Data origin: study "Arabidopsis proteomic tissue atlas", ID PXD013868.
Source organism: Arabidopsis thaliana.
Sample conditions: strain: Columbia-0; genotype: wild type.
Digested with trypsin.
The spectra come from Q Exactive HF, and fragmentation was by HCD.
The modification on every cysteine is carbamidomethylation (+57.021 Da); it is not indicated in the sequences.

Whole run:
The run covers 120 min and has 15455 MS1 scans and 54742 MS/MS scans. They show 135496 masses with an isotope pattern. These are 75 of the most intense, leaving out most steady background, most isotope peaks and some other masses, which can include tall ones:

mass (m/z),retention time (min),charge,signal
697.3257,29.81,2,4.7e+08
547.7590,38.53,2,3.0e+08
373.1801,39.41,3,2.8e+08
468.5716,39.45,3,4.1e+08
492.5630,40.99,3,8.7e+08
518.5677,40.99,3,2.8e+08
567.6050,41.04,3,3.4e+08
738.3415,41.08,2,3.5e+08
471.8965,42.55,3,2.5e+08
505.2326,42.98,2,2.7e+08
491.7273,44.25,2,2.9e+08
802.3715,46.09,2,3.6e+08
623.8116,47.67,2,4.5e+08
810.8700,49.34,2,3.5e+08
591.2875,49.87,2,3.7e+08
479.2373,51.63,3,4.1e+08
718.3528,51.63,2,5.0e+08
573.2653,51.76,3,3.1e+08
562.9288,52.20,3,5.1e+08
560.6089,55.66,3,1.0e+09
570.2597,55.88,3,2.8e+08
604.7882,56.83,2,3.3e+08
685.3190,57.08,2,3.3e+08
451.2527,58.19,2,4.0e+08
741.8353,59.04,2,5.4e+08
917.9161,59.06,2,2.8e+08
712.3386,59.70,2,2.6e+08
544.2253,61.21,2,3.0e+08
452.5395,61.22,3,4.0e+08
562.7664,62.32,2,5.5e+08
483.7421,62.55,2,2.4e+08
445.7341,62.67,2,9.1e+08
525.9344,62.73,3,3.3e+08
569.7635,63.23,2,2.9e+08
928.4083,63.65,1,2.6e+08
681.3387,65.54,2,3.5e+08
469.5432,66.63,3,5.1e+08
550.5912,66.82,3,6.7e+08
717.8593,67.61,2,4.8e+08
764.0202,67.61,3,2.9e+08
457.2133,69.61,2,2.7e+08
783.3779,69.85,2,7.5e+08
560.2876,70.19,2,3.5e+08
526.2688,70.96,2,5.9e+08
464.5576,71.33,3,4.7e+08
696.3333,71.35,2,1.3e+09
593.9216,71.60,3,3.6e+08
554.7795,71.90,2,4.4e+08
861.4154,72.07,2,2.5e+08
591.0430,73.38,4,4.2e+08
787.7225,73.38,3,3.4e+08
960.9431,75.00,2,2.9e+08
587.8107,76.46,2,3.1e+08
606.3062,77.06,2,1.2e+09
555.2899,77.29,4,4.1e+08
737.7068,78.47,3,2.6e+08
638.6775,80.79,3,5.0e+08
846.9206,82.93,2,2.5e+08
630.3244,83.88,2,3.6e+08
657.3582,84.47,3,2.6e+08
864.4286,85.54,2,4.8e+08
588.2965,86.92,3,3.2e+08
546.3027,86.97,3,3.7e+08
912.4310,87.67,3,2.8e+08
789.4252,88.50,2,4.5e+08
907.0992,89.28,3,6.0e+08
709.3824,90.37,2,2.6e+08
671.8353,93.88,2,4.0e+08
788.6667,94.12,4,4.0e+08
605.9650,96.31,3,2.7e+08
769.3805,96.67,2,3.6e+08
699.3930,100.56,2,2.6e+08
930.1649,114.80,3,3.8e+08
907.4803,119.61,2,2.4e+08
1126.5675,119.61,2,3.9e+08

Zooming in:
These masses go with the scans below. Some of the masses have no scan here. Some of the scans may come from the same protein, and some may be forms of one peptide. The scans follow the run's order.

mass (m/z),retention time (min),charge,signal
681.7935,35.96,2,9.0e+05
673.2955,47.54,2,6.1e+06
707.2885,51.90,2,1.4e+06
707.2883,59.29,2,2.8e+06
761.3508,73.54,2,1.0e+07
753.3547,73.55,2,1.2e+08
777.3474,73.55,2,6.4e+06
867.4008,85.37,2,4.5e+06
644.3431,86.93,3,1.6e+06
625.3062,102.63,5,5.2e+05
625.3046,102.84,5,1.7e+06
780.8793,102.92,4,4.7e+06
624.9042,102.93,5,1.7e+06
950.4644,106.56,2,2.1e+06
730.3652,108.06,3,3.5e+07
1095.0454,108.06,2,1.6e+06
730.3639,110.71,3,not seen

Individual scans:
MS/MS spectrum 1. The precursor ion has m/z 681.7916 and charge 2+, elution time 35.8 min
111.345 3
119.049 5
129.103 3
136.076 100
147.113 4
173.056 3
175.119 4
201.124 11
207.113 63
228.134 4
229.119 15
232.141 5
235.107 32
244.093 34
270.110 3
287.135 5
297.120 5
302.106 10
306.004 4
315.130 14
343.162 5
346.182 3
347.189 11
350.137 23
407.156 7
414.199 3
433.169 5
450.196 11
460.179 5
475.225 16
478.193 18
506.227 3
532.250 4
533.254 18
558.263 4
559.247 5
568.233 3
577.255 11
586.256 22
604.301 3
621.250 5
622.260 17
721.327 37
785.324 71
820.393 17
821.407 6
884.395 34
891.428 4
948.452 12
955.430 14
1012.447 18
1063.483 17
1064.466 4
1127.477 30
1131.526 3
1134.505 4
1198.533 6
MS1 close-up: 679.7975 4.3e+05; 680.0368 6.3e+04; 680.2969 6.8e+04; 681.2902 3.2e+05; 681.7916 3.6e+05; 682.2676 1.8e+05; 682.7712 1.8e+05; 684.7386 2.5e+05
ID: YADGAVYM[Oxidation]ENGR isolated at M+1 - high
What each peak is: imm(Y) 136.076, DG internal 173.056, y1 175.119, a2 207.113, GAV internal 228.134, y2 232.141, b2 235.107, EN internal 244.093, ADGA internal 315.130, DGAV internal 343.162, y3 346.182, b3 350.137, b4 407.156, a5 450.196, b5-H2O 460.179, y4 475.225, b5 478.193, y5-CH4SO 558.263, b6-H2O 559.247, b6 577.255, y5 622.260, y6-CH4SO 721.327, y6 785.324, y7-CH4SO 820.393, y7 884.395, y8-CH4SO 891.428, y9-CH4SO 948.452, y8 955.430, y9 1012.447, y10-CH4SO 1063.483, y10 1127.477

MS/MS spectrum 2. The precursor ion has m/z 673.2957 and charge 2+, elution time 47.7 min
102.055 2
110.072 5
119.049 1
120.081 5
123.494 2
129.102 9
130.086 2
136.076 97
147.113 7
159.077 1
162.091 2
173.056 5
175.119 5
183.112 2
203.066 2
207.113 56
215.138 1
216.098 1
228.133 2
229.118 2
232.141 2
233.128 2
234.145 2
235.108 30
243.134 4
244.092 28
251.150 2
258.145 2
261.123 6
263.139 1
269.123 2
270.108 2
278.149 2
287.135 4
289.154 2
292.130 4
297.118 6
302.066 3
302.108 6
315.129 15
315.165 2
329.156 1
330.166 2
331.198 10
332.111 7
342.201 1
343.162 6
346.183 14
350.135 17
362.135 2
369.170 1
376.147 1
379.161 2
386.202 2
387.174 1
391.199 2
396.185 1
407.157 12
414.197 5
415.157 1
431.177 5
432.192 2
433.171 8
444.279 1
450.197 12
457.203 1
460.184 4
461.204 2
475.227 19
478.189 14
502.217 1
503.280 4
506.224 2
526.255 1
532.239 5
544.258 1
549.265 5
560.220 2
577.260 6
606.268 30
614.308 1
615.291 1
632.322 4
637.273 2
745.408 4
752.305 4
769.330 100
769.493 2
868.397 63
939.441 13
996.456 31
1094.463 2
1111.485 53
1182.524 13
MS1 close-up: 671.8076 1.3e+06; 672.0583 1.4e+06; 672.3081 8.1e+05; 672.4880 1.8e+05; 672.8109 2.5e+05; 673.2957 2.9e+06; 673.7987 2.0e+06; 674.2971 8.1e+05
ID: YADGAVYMENGR - high
What each peak is: imm(E) 102.055, imm(Y) 136.076, DG internal 173.056, y1 175.119, a2 207.113, EN-CO internal 216.098, GAV internal 228.133, y2 232.141, b2 235.108, EN internal 244.092, VY internal 263.139, ADGA internal 315.129, y3-NH3 329.156, DGAV internal 343.162, y3 346.183, b3 350.135, a4 379.161, GAVY internal 391.199, b4 407.157, a5 450.197, b5-H2O 460.184, y4 475.227, b5 478.189, a6 549.265, b6 577.260, y5 606.268, y6-NH3 752.305, y6 769.330, y7 868.397, y8 939.441, y9 996.456, y10-NH3 1094.463, y10 1111.485, y11 1182.524

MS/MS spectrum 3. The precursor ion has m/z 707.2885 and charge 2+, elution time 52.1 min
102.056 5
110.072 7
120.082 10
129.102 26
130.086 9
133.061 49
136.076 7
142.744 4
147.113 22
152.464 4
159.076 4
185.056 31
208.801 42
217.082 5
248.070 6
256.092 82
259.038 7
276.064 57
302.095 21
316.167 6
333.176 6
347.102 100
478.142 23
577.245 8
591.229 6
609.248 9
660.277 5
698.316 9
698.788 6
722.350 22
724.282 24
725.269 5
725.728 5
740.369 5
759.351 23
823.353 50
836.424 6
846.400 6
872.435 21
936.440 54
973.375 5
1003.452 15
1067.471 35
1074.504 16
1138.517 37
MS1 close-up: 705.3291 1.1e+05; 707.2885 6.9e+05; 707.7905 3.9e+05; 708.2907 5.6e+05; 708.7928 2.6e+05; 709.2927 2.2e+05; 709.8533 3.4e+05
ID: DCAMLVM[Oxidation]DEADK - high
What each peak is: imm(E) 102.056, y1-H2O 129.102, y1-NH3 130.086, y1 147.113, a2 248.070, b2 276.064, AML internal 316.167, y3 333.176, b3 347.102, b4 478.142, y5 577.245, b5 591.229, y6 724.282, y7-CH4SO 759.351, y7 823.353, y8-CH4SO 872.435, y8 936.440, y9 1067.471, y10 1138.517

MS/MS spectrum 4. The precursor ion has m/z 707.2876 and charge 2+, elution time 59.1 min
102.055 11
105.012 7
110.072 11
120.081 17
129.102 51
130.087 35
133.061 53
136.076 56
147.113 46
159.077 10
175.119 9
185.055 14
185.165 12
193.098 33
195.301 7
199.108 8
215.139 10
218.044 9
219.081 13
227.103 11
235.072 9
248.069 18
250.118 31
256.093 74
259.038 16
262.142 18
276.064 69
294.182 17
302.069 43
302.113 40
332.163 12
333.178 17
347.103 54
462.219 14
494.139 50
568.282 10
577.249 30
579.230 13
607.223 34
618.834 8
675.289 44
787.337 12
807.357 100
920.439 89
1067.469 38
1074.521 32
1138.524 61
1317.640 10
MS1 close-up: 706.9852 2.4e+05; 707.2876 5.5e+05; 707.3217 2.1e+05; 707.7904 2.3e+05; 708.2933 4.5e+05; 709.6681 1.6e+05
Same precursor as scan 3, but 7 min later. A modification may sit on another residue here, which would move the fragments between the two sites. The peaks in common include scan 3's b2, b3, y1, y3, y5, y9 and y10.
ID: DCAM[Oxidation]LVMDEADK - high
What each peak is: imm(E) 102.055, y1-H2O 129.102, y1-NH3 130.087, y1 147.113, AM[Oxidation] internal 219.081, a2 248.069, y2 262.142, b2 276.064, AM[Oxidation]L internal 332.163, y3 333.178, b3 347.103, y4 462.219, b4 494.139, y5 577.249, a5 579.230, b5 607.223, prec-CH4SO++ 675.289, y7 807.357, y8 920.439, y9 1067.469, y10-CH4SO 1074.521, y10 1138.524

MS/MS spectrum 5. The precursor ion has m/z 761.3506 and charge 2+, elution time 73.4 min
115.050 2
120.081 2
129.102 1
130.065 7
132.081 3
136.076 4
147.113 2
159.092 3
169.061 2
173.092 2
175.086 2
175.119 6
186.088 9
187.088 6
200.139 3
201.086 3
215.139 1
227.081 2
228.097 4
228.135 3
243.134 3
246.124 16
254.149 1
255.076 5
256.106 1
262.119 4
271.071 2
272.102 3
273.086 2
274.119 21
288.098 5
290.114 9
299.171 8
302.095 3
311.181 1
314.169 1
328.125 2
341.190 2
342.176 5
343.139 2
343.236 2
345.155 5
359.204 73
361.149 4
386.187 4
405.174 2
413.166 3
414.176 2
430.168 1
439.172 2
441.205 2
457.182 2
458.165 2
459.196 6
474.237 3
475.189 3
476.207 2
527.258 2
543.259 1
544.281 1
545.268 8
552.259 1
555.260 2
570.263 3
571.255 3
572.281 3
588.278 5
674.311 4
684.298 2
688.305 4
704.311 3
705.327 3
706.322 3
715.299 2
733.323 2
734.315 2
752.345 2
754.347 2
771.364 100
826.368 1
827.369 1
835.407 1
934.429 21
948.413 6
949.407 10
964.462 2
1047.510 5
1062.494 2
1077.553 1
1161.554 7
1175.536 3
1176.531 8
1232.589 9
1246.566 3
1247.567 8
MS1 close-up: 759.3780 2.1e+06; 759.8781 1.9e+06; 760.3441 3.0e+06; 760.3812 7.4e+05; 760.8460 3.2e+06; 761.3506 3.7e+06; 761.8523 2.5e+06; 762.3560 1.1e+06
ID: SWSNLYPEADPSR - high
What each peak is: imm(Y) 136.076, imm(W) 159.092, EA-CO internal 173.092, y1 175.119, NL-CO internal 200.139, EA internal 201.086, NL internal 228.135, a2 246.124, b2-H2O 256.106, b2 274.119, y3-H2O 341.190, y3-NH3 342.176, b3-H2O 343.139, y3 359.204, b3 361.149, y7++ 386.187, PEAD internal 413.166, b4-H2O 457.182, b4-NH3 458.165, b4 475.189, y5-H2O 527.258, y5 545.268, b5-H2O 570.263, b5-NH3 571.255, y10-H2O++ 572.281, b5 588.278, y6 674.311, b6-H2O 733.323, b6-NH3 734.315, prec-H2O++ 752.345, y7 771.364, y8 934.429, y9 1047.510, y10 1161.554

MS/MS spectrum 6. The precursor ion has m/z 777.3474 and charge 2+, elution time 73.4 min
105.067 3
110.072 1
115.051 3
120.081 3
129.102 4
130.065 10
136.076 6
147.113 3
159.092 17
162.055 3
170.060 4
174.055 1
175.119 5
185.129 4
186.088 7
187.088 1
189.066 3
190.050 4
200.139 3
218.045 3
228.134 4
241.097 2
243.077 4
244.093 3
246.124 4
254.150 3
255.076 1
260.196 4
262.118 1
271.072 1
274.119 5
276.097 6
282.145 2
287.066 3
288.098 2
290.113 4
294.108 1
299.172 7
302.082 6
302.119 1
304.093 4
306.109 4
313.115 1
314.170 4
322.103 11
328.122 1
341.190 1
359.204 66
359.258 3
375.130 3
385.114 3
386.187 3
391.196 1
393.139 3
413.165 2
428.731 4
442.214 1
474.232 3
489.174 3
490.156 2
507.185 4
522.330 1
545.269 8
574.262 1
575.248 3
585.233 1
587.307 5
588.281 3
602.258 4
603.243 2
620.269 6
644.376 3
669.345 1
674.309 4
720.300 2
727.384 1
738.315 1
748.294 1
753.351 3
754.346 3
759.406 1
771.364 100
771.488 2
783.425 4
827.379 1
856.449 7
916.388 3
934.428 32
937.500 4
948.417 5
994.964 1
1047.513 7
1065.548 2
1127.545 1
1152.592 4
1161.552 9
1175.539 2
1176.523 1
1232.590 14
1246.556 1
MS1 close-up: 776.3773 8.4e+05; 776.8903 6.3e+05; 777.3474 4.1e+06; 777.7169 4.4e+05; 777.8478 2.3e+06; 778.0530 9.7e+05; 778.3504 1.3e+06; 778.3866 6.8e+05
Against scan 5, this peptide measures about 31.99 Da heavier. Recurring here: scan 5's y3, y5, y6, y7, y7++, y8, y9 and y10. Shifted by that mass: scan 5's b2 to 306.109, b3 to 393.139, b4 to 507.185, b5 to 620.269.
ID: SW[Dioxidation]SNLYPEADPSR - fairly high
What each peak is: imm(Y) 136.076, imm(W) 159.092, y1 175.119, NL-CO internal 200.139, NL internal 228.134, b2-H2O 288.098, b2 306.109, y3-H2O 341.190, y3 359.204, b3-H2O 375.130, y7++ 386.187, NLY internal 391.196, b3 393.139, PEAD internal 413.165, y4 474.232, b4-H2O 489.174, b4-NH3 490.156, b4 507.185, y5 545.269, b5-H2O 602.258, b5-NH3 603.243, b5 620.269, y6 674.309, y7-H2O 753.351, y7 771.364, y8 934.428, y9 1047.513, y10 1161.552

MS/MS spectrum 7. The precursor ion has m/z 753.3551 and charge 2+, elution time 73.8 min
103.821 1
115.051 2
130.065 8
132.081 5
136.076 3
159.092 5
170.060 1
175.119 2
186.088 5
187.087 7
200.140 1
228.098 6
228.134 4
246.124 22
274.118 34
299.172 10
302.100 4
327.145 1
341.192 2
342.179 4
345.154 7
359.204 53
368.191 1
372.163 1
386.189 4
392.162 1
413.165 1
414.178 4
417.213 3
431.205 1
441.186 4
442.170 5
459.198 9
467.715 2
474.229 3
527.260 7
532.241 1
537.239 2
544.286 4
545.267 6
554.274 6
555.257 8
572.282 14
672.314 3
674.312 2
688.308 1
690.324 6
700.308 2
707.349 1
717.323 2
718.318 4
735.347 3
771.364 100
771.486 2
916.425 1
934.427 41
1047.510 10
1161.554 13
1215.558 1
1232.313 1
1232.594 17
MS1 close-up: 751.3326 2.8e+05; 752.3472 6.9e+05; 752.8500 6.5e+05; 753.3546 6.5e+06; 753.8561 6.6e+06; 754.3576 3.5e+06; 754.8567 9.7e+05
ID: SWANLYPEADPSR - high
What each peak is: imm(Y) 136.076, imm(W) 159.092, y1 175.119, AN internal 186.088, NL-CO internal 200.140, NL internal 228.134, a2 246.124, b2 274.118, ANL internal 299.172, b3-H2O 327.145, y3-H2O 341.192, y3-NH3 342.179, b3 345.154, y3 359.204, WAN internal 372.163, y7++ 386.189, PEAD internal 413.165, a4 431.205, b4-H2O 441.186, b4-NH3 442.170, b4 459.198, y8++ 467.715, y4 474.229, y5-H2O 527.260, a5 544.286, y5 545.267, b5-H2O 554.274, b5-NH3 555.257, b5 572.282, y6 674.312, a6 707.349, b6-NH3 718.318, b6 735.347, y7 771.364, y8 934.427, y9 1047.510, y10 1161.554, y11-NH3 1215.558, y11 1232.594

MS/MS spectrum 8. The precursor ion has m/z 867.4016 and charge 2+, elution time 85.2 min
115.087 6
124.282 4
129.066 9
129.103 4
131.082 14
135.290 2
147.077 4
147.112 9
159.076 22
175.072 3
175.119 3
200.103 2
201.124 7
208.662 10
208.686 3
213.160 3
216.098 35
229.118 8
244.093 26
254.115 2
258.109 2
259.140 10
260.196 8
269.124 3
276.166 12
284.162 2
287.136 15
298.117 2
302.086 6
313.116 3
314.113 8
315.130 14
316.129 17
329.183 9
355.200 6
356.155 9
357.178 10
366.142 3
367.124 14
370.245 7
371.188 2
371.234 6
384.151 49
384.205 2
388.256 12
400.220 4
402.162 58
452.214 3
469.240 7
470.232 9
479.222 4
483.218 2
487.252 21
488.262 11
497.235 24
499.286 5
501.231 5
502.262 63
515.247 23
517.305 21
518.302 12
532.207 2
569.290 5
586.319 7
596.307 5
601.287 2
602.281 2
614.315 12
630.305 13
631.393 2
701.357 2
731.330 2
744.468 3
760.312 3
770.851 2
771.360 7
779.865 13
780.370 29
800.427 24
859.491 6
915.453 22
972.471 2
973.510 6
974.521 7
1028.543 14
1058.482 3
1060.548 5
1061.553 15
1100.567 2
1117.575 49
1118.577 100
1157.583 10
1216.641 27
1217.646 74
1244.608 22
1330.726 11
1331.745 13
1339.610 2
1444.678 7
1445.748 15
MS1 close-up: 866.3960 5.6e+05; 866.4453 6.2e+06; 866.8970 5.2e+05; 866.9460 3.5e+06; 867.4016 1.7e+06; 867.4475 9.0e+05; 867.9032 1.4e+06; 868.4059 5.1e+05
ID: SSPW[Dioxidation]SELDGLQPETR - fairly high
What each peak is: a2 147.077, b2 175.072, y1 175.119, b3-H2O 254.115, y2-NH3 259.140, y2 276.166, y4 502.262, y13-H2O++ 771.360, y13++ 780.370, y7 800.427, y8 915.453, y9 1028.543, y10 1157.583, y11 1244.608, y12-H2O 1444.678

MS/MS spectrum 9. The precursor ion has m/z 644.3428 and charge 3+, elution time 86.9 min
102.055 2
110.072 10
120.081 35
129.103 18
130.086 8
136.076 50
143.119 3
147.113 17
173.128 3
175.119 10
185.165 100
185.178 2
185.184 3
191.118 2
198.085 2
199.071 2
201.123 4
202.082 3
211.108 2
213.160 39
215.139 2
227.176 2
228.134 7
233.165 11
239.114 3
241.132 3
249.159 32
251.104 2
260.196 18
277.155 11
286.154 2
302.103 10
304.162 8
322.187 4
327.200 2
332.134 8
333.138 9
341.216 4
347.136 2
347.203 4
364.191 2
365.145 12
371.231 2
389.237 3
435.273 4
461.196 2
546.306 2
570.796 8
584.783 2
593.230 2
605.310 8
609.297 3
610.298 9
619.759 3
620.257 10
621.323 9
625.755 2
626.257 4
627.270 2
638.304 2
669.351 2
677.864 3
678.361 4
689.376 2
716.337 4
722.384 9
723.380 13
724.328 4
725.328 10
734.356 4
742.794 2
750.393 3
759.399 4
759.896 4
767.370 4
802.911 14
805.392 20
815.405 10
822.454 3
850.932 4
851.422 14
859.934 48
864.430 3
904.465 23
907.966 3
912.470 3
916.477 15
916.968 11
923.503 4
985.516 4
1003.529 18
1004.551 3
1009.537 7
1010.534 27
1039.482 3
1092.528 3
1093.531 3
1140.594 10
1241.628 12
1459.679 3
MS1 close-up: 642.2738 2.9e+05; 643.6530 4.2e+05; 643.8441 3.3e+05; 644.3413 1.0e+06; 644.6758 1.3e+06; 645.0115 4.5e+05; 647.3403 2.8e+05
ID: VLNSYLTHVVAESEEIK - high
What each peak is: imm(E) 102.055, imm(H) 110.072, y1-H2O 129.103, y1-NH3 130.086, imm(Y) 136.076, y1 147.113, a2 185.165, NS internal 202.082, b2 213.160, LT internal 215.139, LN internal 228.134, TH internal 239.114, YL-CO internal 249.159, SY internal 251.104, y2 260.196, YL internal 277.155, b3 327.200, NSY-H2O internal 347.136, NSY internal 365.145, y3-H2O 371.231, y3 389.237, y10++ 570.796, y5 605.310, y11++ 621.323, y12-NH3++ 669.351, y12++ 677.864, y12++ iso1 678.361, y6-H2O 716.337, y6 734.356, y13-H2O++ 750.393, y13++ 759.399, y13++ iso1 759.896, y14++ 802.911, y7 805.392, y15-H2O++ 850.932, y15-NH3++ 851.422, y15++ 859.934, y8 904.465, y16-NH3++ 907.966, y16++ 916.477, y9-H2O 985.516, y9 1003.529, b9-H2O 1009.537, b9-NH3 1010.534, y10 1140.594, y11 1241.628

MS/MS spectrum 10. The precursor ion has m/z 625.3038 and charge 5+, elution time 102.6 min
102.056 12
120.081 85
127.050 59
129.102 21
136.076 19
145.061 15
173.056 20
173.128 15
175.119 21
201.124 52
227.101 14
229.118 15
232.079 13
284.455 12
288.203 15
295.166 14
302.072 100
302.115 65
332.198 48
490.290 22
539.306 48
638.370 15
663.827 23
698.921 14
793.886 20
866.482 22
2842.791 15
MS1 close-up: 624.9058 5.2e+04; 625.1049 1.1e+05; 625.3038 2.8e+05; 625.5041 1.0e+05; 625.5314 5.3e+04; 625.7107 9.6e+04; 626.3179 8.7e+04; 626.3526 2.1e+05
ID: GDPPHGQDKFVQVEGGFDCALDLVNHIR isolated at M+2 - medium or GDPPHGQDKFVQ[Deamidated]VEGGFDCALDLVNHIR isolated at M+1 - very low or GDPPHGQ[Deamidated]DKFVQVEGGFDCALDLVNHIR isolated at M+1 - very low
What each peak is for the leading candidate: imm(E) 102.056, imm(F) 120.081, a2 145.061, b2 173.056, y1 175.119, y2 288.203, y8++ 490.290, y4 539.306, y5 638.370, y14++ 793.886, y7 866.482

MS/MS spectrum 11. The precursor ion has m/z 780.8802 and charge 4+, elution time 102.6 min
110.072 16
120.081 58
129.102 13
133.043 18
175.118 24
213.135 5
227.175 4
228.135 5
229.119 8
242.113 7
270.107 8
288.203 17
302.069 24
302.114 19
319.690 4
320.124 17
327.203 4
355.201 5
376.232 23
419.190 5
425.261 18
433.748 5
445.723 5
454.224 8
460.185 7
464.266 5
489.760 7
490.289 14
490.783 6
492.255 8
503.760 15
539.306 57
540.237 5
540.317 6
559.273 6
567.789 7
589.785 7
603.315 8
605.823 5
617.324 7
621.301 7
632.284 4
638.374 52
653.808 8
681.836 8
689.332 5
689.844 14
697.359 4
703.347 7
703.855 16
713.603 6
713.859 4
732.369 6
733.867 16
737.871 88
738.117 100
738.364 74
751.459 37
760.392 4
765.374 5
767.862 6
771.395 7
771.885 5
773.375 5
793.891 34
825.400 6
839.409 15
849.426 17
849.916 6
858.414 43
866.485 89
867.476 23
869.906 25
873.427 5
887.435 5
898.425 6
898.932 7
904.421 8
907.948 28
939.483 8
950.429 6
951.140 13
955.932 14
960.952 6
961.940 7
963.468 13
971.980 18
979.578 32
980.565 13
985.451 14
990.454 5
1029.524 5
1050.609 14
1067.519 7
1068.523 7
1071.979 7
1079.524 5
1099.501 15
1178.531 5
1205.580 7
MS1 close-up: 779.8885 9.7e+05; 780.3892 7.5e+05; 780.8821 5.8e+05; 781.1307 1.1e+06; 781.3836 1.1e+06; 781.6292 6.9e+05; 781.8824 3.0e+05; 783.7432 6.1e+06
ID: GDPPHGQDKFVQVEGGFDCALDLVNHIR - high
What each peak is: imm(H) 110.072, imm(F) 120.081, imm(C(cam)) 133.043, y1 175.118, y3++ 213.135, VQ internal 228.135, VE internal 229.119, a3 242.113, b3 270.107, y2 288.203, y5++ 319.690, GFD internal 320.124, VQV internal 327.203, y6++ 376.232, y3 425.261, y7++ 433.748, DCAL internal 460.185, LVNH internal 464.266, y8++ 490.289, y4 539.306, b11++ 589.785, y10++ 605.823, PPHGQD internal 632.284, y5 638.374, b12++ 653.808, b13++ 703.347, y25++++ 713.603, y25++++ iso1 713.859, y26++++ 737.871, y26++++ iso1 738.117, y26++++ iso2 738.364, y6 751.459, y13++ 765.374, b14++ 767.862, y14++ 793.891, y15++ 858.414, y7 866.485, b17++ 898.425, y16-H2O++ 898.932, y16++ 907.948, y25+++ 951.140, b18++ 955.932, y17-NH3++ 963.468, y17++ 971.980, y8 979.578, y9 1050.609

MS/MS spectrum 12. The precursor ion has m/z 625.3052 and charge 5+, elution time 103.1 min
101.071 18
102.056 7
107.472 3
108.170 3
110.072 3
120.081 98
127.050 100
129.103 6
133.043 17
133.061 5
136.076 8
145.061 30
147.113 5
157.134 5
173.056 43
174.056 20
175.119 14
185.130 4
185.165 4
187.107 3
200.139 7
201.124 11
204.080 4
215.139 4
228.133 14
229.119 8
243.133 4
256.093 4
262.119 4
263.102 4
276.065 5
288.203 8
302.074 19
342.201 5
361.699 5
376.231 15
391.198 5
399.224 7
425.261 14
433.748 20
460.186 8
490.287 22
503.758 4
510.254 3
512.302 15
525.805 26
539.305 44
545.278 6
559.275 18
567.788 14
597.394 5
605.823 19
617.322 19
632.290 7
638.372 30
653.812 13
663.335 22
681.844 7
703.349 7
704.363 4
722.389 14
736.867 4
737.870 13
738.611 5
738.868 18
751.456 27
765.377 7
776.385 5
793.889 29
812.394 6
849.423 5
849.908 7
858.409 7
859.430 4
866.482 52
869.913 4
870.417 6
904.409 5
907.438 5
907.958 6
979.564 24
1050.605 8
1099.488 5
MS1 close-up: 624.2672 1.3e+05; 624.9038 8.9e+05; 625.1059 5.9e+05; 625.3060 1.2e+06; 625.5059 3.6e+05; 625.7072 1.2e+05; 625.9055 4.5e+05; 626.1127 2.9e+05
ID: GDPPHGQDKFVQVEGGFDCALDLVNHIR isolated at M+2 - high
What each peak is: imm(Q) 101.071, imm(E) 102.056, imm(H) 110.072, imm(F) 120.081, imm(C(cam)) 133.043, a2 145.061, AL-CO internal 157.134, b2 173.056, y1 175.119, AL internal 185.130, VQ-CO internal 200.139, VE-CO internal 201.124, VQ internal 228.133, VE internal 229.119, GGF internal 262.119, FD internal 263.102, DC internal 276.065, y2 288.203, LDL internal 342.201, y6++ 376.231, DKF internal 391.198, y3 425.261, y7++ 433.748, DCAL internal 460.186, y8++ 490.287, y9++ 525.805, y4 539.305, y10++ 605.823, y5 638.372, b12++ 653.812, y11++ 663.335, b13++ 703.349, y12++ 736.867, y6 751.456, y13++ 765.377, y14++ 793.889, y15++ 858.409, y7 866.482, y8 979.564, y9 1050.605

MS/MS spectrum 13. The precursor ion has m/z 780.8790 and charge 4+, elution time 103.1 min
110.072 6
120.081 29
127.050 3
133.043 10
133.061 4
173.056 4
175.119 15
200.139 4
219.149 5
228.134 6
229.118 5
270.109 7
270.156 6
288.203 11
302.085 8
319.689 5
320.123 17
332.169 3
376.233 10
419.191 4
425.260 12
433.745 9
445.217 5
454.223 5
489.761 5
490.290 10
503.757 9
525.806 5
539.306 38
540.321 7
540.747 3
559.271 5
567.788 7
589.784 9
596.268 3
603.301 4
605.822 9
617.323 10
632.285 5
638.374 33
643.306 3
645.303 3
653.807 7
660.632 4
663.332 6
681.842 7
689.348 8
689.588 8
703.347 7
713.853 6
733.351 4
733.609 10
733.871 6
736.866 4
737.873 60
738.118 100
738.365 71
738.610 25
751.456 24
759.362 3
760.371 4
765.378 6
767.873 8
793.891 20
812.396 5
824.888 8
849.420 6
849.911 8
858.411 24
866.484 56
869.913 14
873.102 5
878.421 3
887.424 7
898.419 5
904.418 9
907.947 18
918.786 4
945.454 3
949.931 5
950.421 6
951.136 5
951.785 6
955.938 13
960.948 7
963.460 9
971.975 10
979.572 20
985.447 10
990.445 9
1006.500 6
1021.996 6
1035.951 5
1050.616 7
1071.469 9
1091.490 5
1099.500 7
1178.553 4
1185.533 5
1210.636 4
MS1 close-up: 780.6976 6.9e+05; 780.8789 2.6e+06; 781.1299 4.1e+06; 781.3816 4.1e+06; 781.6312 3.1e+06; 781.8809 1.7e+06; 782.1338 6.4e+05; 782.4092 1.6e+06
The same precursor as scan 11. Recurring here: scan 11's y9, y10++, y13++, y14++, y15++, y16++, y17++ and y25+++.
ID: GDPPHGQDKFVQVEGGFDCALDLVNHIR - high
What each peak is: imm(H) 110.072, imm(F) 120.081, imm(C(cam)) 133.043, b2 173.056, y1 175.119, VQ-CO internal 200.139, VQ internal 228.134, VE internal 229.118, b3 270.109, y4++ 270.156, y2 288.203, y5++ 319.689, GFD internal 320.123, y6++ 376.233, y3 425.260, y7++ 433.745, y8++ 490.290, y9++ 525.806, y4 539.306, b11++ 589.784, y10++ 605.822, y5 638.374, b12-NH3++ 645.303, b12++ 653.807, y11++ 663.332, b13++ 703.347, y12++ 736.866, y6 751.456, b14-NH3++ 759.362, y13++ 765.378, b14++ 767.873, y14++ 793.891, b16++ 824.888, y15++ 858.411, y7 866.484, y23+++ 873.102, b17++ 898.419, y16++ 907.947, y24+++ 918.786, y25+++ 951.136, b18++ 955.938, y17-NH3++ 963.460, y17++ 971.975, y8 979.572, b19++ 1035.951, y9 1050.616, b20++ 1071.469, b11 1178.553, b22++ 1185.533, y10 1210.636

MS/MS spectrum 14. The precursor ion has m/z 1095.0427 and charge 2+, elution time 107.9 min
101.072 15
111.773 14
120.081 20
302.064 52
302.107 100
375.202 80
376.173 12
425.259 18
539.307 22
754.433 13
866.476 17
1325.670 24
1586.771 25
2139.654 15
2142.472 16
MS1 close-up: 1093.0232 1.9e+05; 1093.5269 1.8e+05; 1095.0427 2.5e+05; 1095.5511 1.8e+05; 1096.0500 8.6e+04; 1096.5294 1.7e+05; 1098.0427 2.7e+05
Compared with scan 13, this peptide measures about 931.42 Da lighter. Shared peaks include scan 13's y3, y4 and y7.
ID: FVQVEGGFDCALDLVNHIR - fairly high
What each peak is: imm(Q) 101.072, imm(F) 120.081, b3 375.202, y3 425.259, y4 539.307, y7 866.476, y11 1325.670, y14 1586.771

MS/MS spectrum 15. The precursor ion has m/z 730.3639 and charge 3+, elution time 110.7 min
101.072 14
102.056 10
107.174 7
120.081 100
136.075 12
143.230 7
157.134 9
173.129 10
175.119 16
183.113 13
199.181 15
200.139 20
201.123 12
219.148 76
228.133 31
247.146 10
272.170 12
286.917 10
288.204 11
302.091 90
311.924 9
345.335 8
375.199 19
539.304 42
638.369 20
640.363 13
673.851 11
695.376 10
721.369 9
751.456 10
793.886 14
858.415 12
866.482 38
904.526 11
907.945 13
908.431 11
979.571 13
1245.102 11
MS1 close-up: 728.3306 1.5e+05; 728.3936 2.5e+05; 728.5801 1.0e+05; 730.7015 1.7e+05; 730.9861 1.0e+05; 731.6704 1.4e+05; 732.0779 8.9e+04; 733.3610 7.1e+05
Same neutral mass as scan 14, at another charge, but 3 min later. The peaks in common include that scan's b3, y4 and y7.
ID: FVQVEGGFDCALDLVNHIR - high
What each peak is: imm(Q) 101.072, imm(E) 102.056, imm(F) 120.081, y1 175.119, VQ-CO internal 200.139, a2 219.148, VQ internal 228.133, b2 247.146, y2 288.204, b3 375.199, y4 539.304, y5 638.369, y6 751.456, y14++ 793.886, y15++ 858.415, y7 866.482, y16++ 907.945, y8 979.571

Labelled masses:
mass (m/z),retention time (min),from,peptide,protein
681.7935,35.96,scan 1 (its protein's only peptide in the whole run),YADGAVYM[Oxidation]ENGR isolated at M+1,ABCI10 (rests on one peptide)
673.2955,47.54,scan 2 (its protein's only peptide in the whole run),YADGAVYMENGR,ABCI10 (rests on one peptide)
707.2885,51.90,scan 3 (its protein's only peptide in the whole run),DCAMLVM[Oxidation]DEADK,RH12 (or a close relative) (rests on one peptide)
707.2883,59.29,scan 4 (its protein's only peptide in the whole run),DCAM[Oxidation]LVMDEADK,RH12 (or a close relative) (rests on one peptide)
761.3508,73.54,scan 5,SWSNLYPEADPSR,a variant or close relative of MTHFR2
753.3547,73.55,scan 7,SWANLYPEADPSR,MTHFR2
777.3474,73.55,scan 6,SW[Dioxidation]SNLYPEADPSR,a variant or close relative of MTHFR2
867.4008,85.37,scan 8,SSPW[Dioxidation]SELDGLQPETR,MTHFR2
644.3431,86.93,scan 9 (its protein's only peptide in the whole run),VLNSYLTHVVAESEEIK,At2g18193 (rests on one peptide)
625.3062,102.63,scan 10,GDPPHGQDKFVQVEGGFDCALDLVNHIR isolated at M+2 (uncertain),MTHFR2
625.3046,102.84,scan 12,GDPPHGQDKFVQVEGGFDCALDLVNHIR isolated at M+2,MTHFR2
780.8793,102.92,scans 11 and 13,GDPPHGQDKFVQVEGGFDCALDLVNHIR,MTHFR2
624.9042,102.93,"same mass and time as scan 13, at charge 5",GDPPHGQDKFVQVEGGFDCALDLVNHIR,MTHFR2
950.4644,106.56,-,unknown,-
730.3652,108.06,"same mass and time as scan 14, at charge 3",FVQVEGGFDCALDLVNHIR,MTHFR2
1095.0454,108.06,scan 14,FVQVEGGFDCALDLVNHIR,MTHFR2
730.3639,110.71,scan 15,FVQVEGGFDCALDLVNHIR,MTHFR2

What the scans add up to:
- Scans 5, 6, 7, 8, 10, 11, 12, 13, 14 and 15: 5 peptides of Methylenetetrahydrofolate reductase (NADH) 2 (MTHFR2, O80585) or of its close relatives.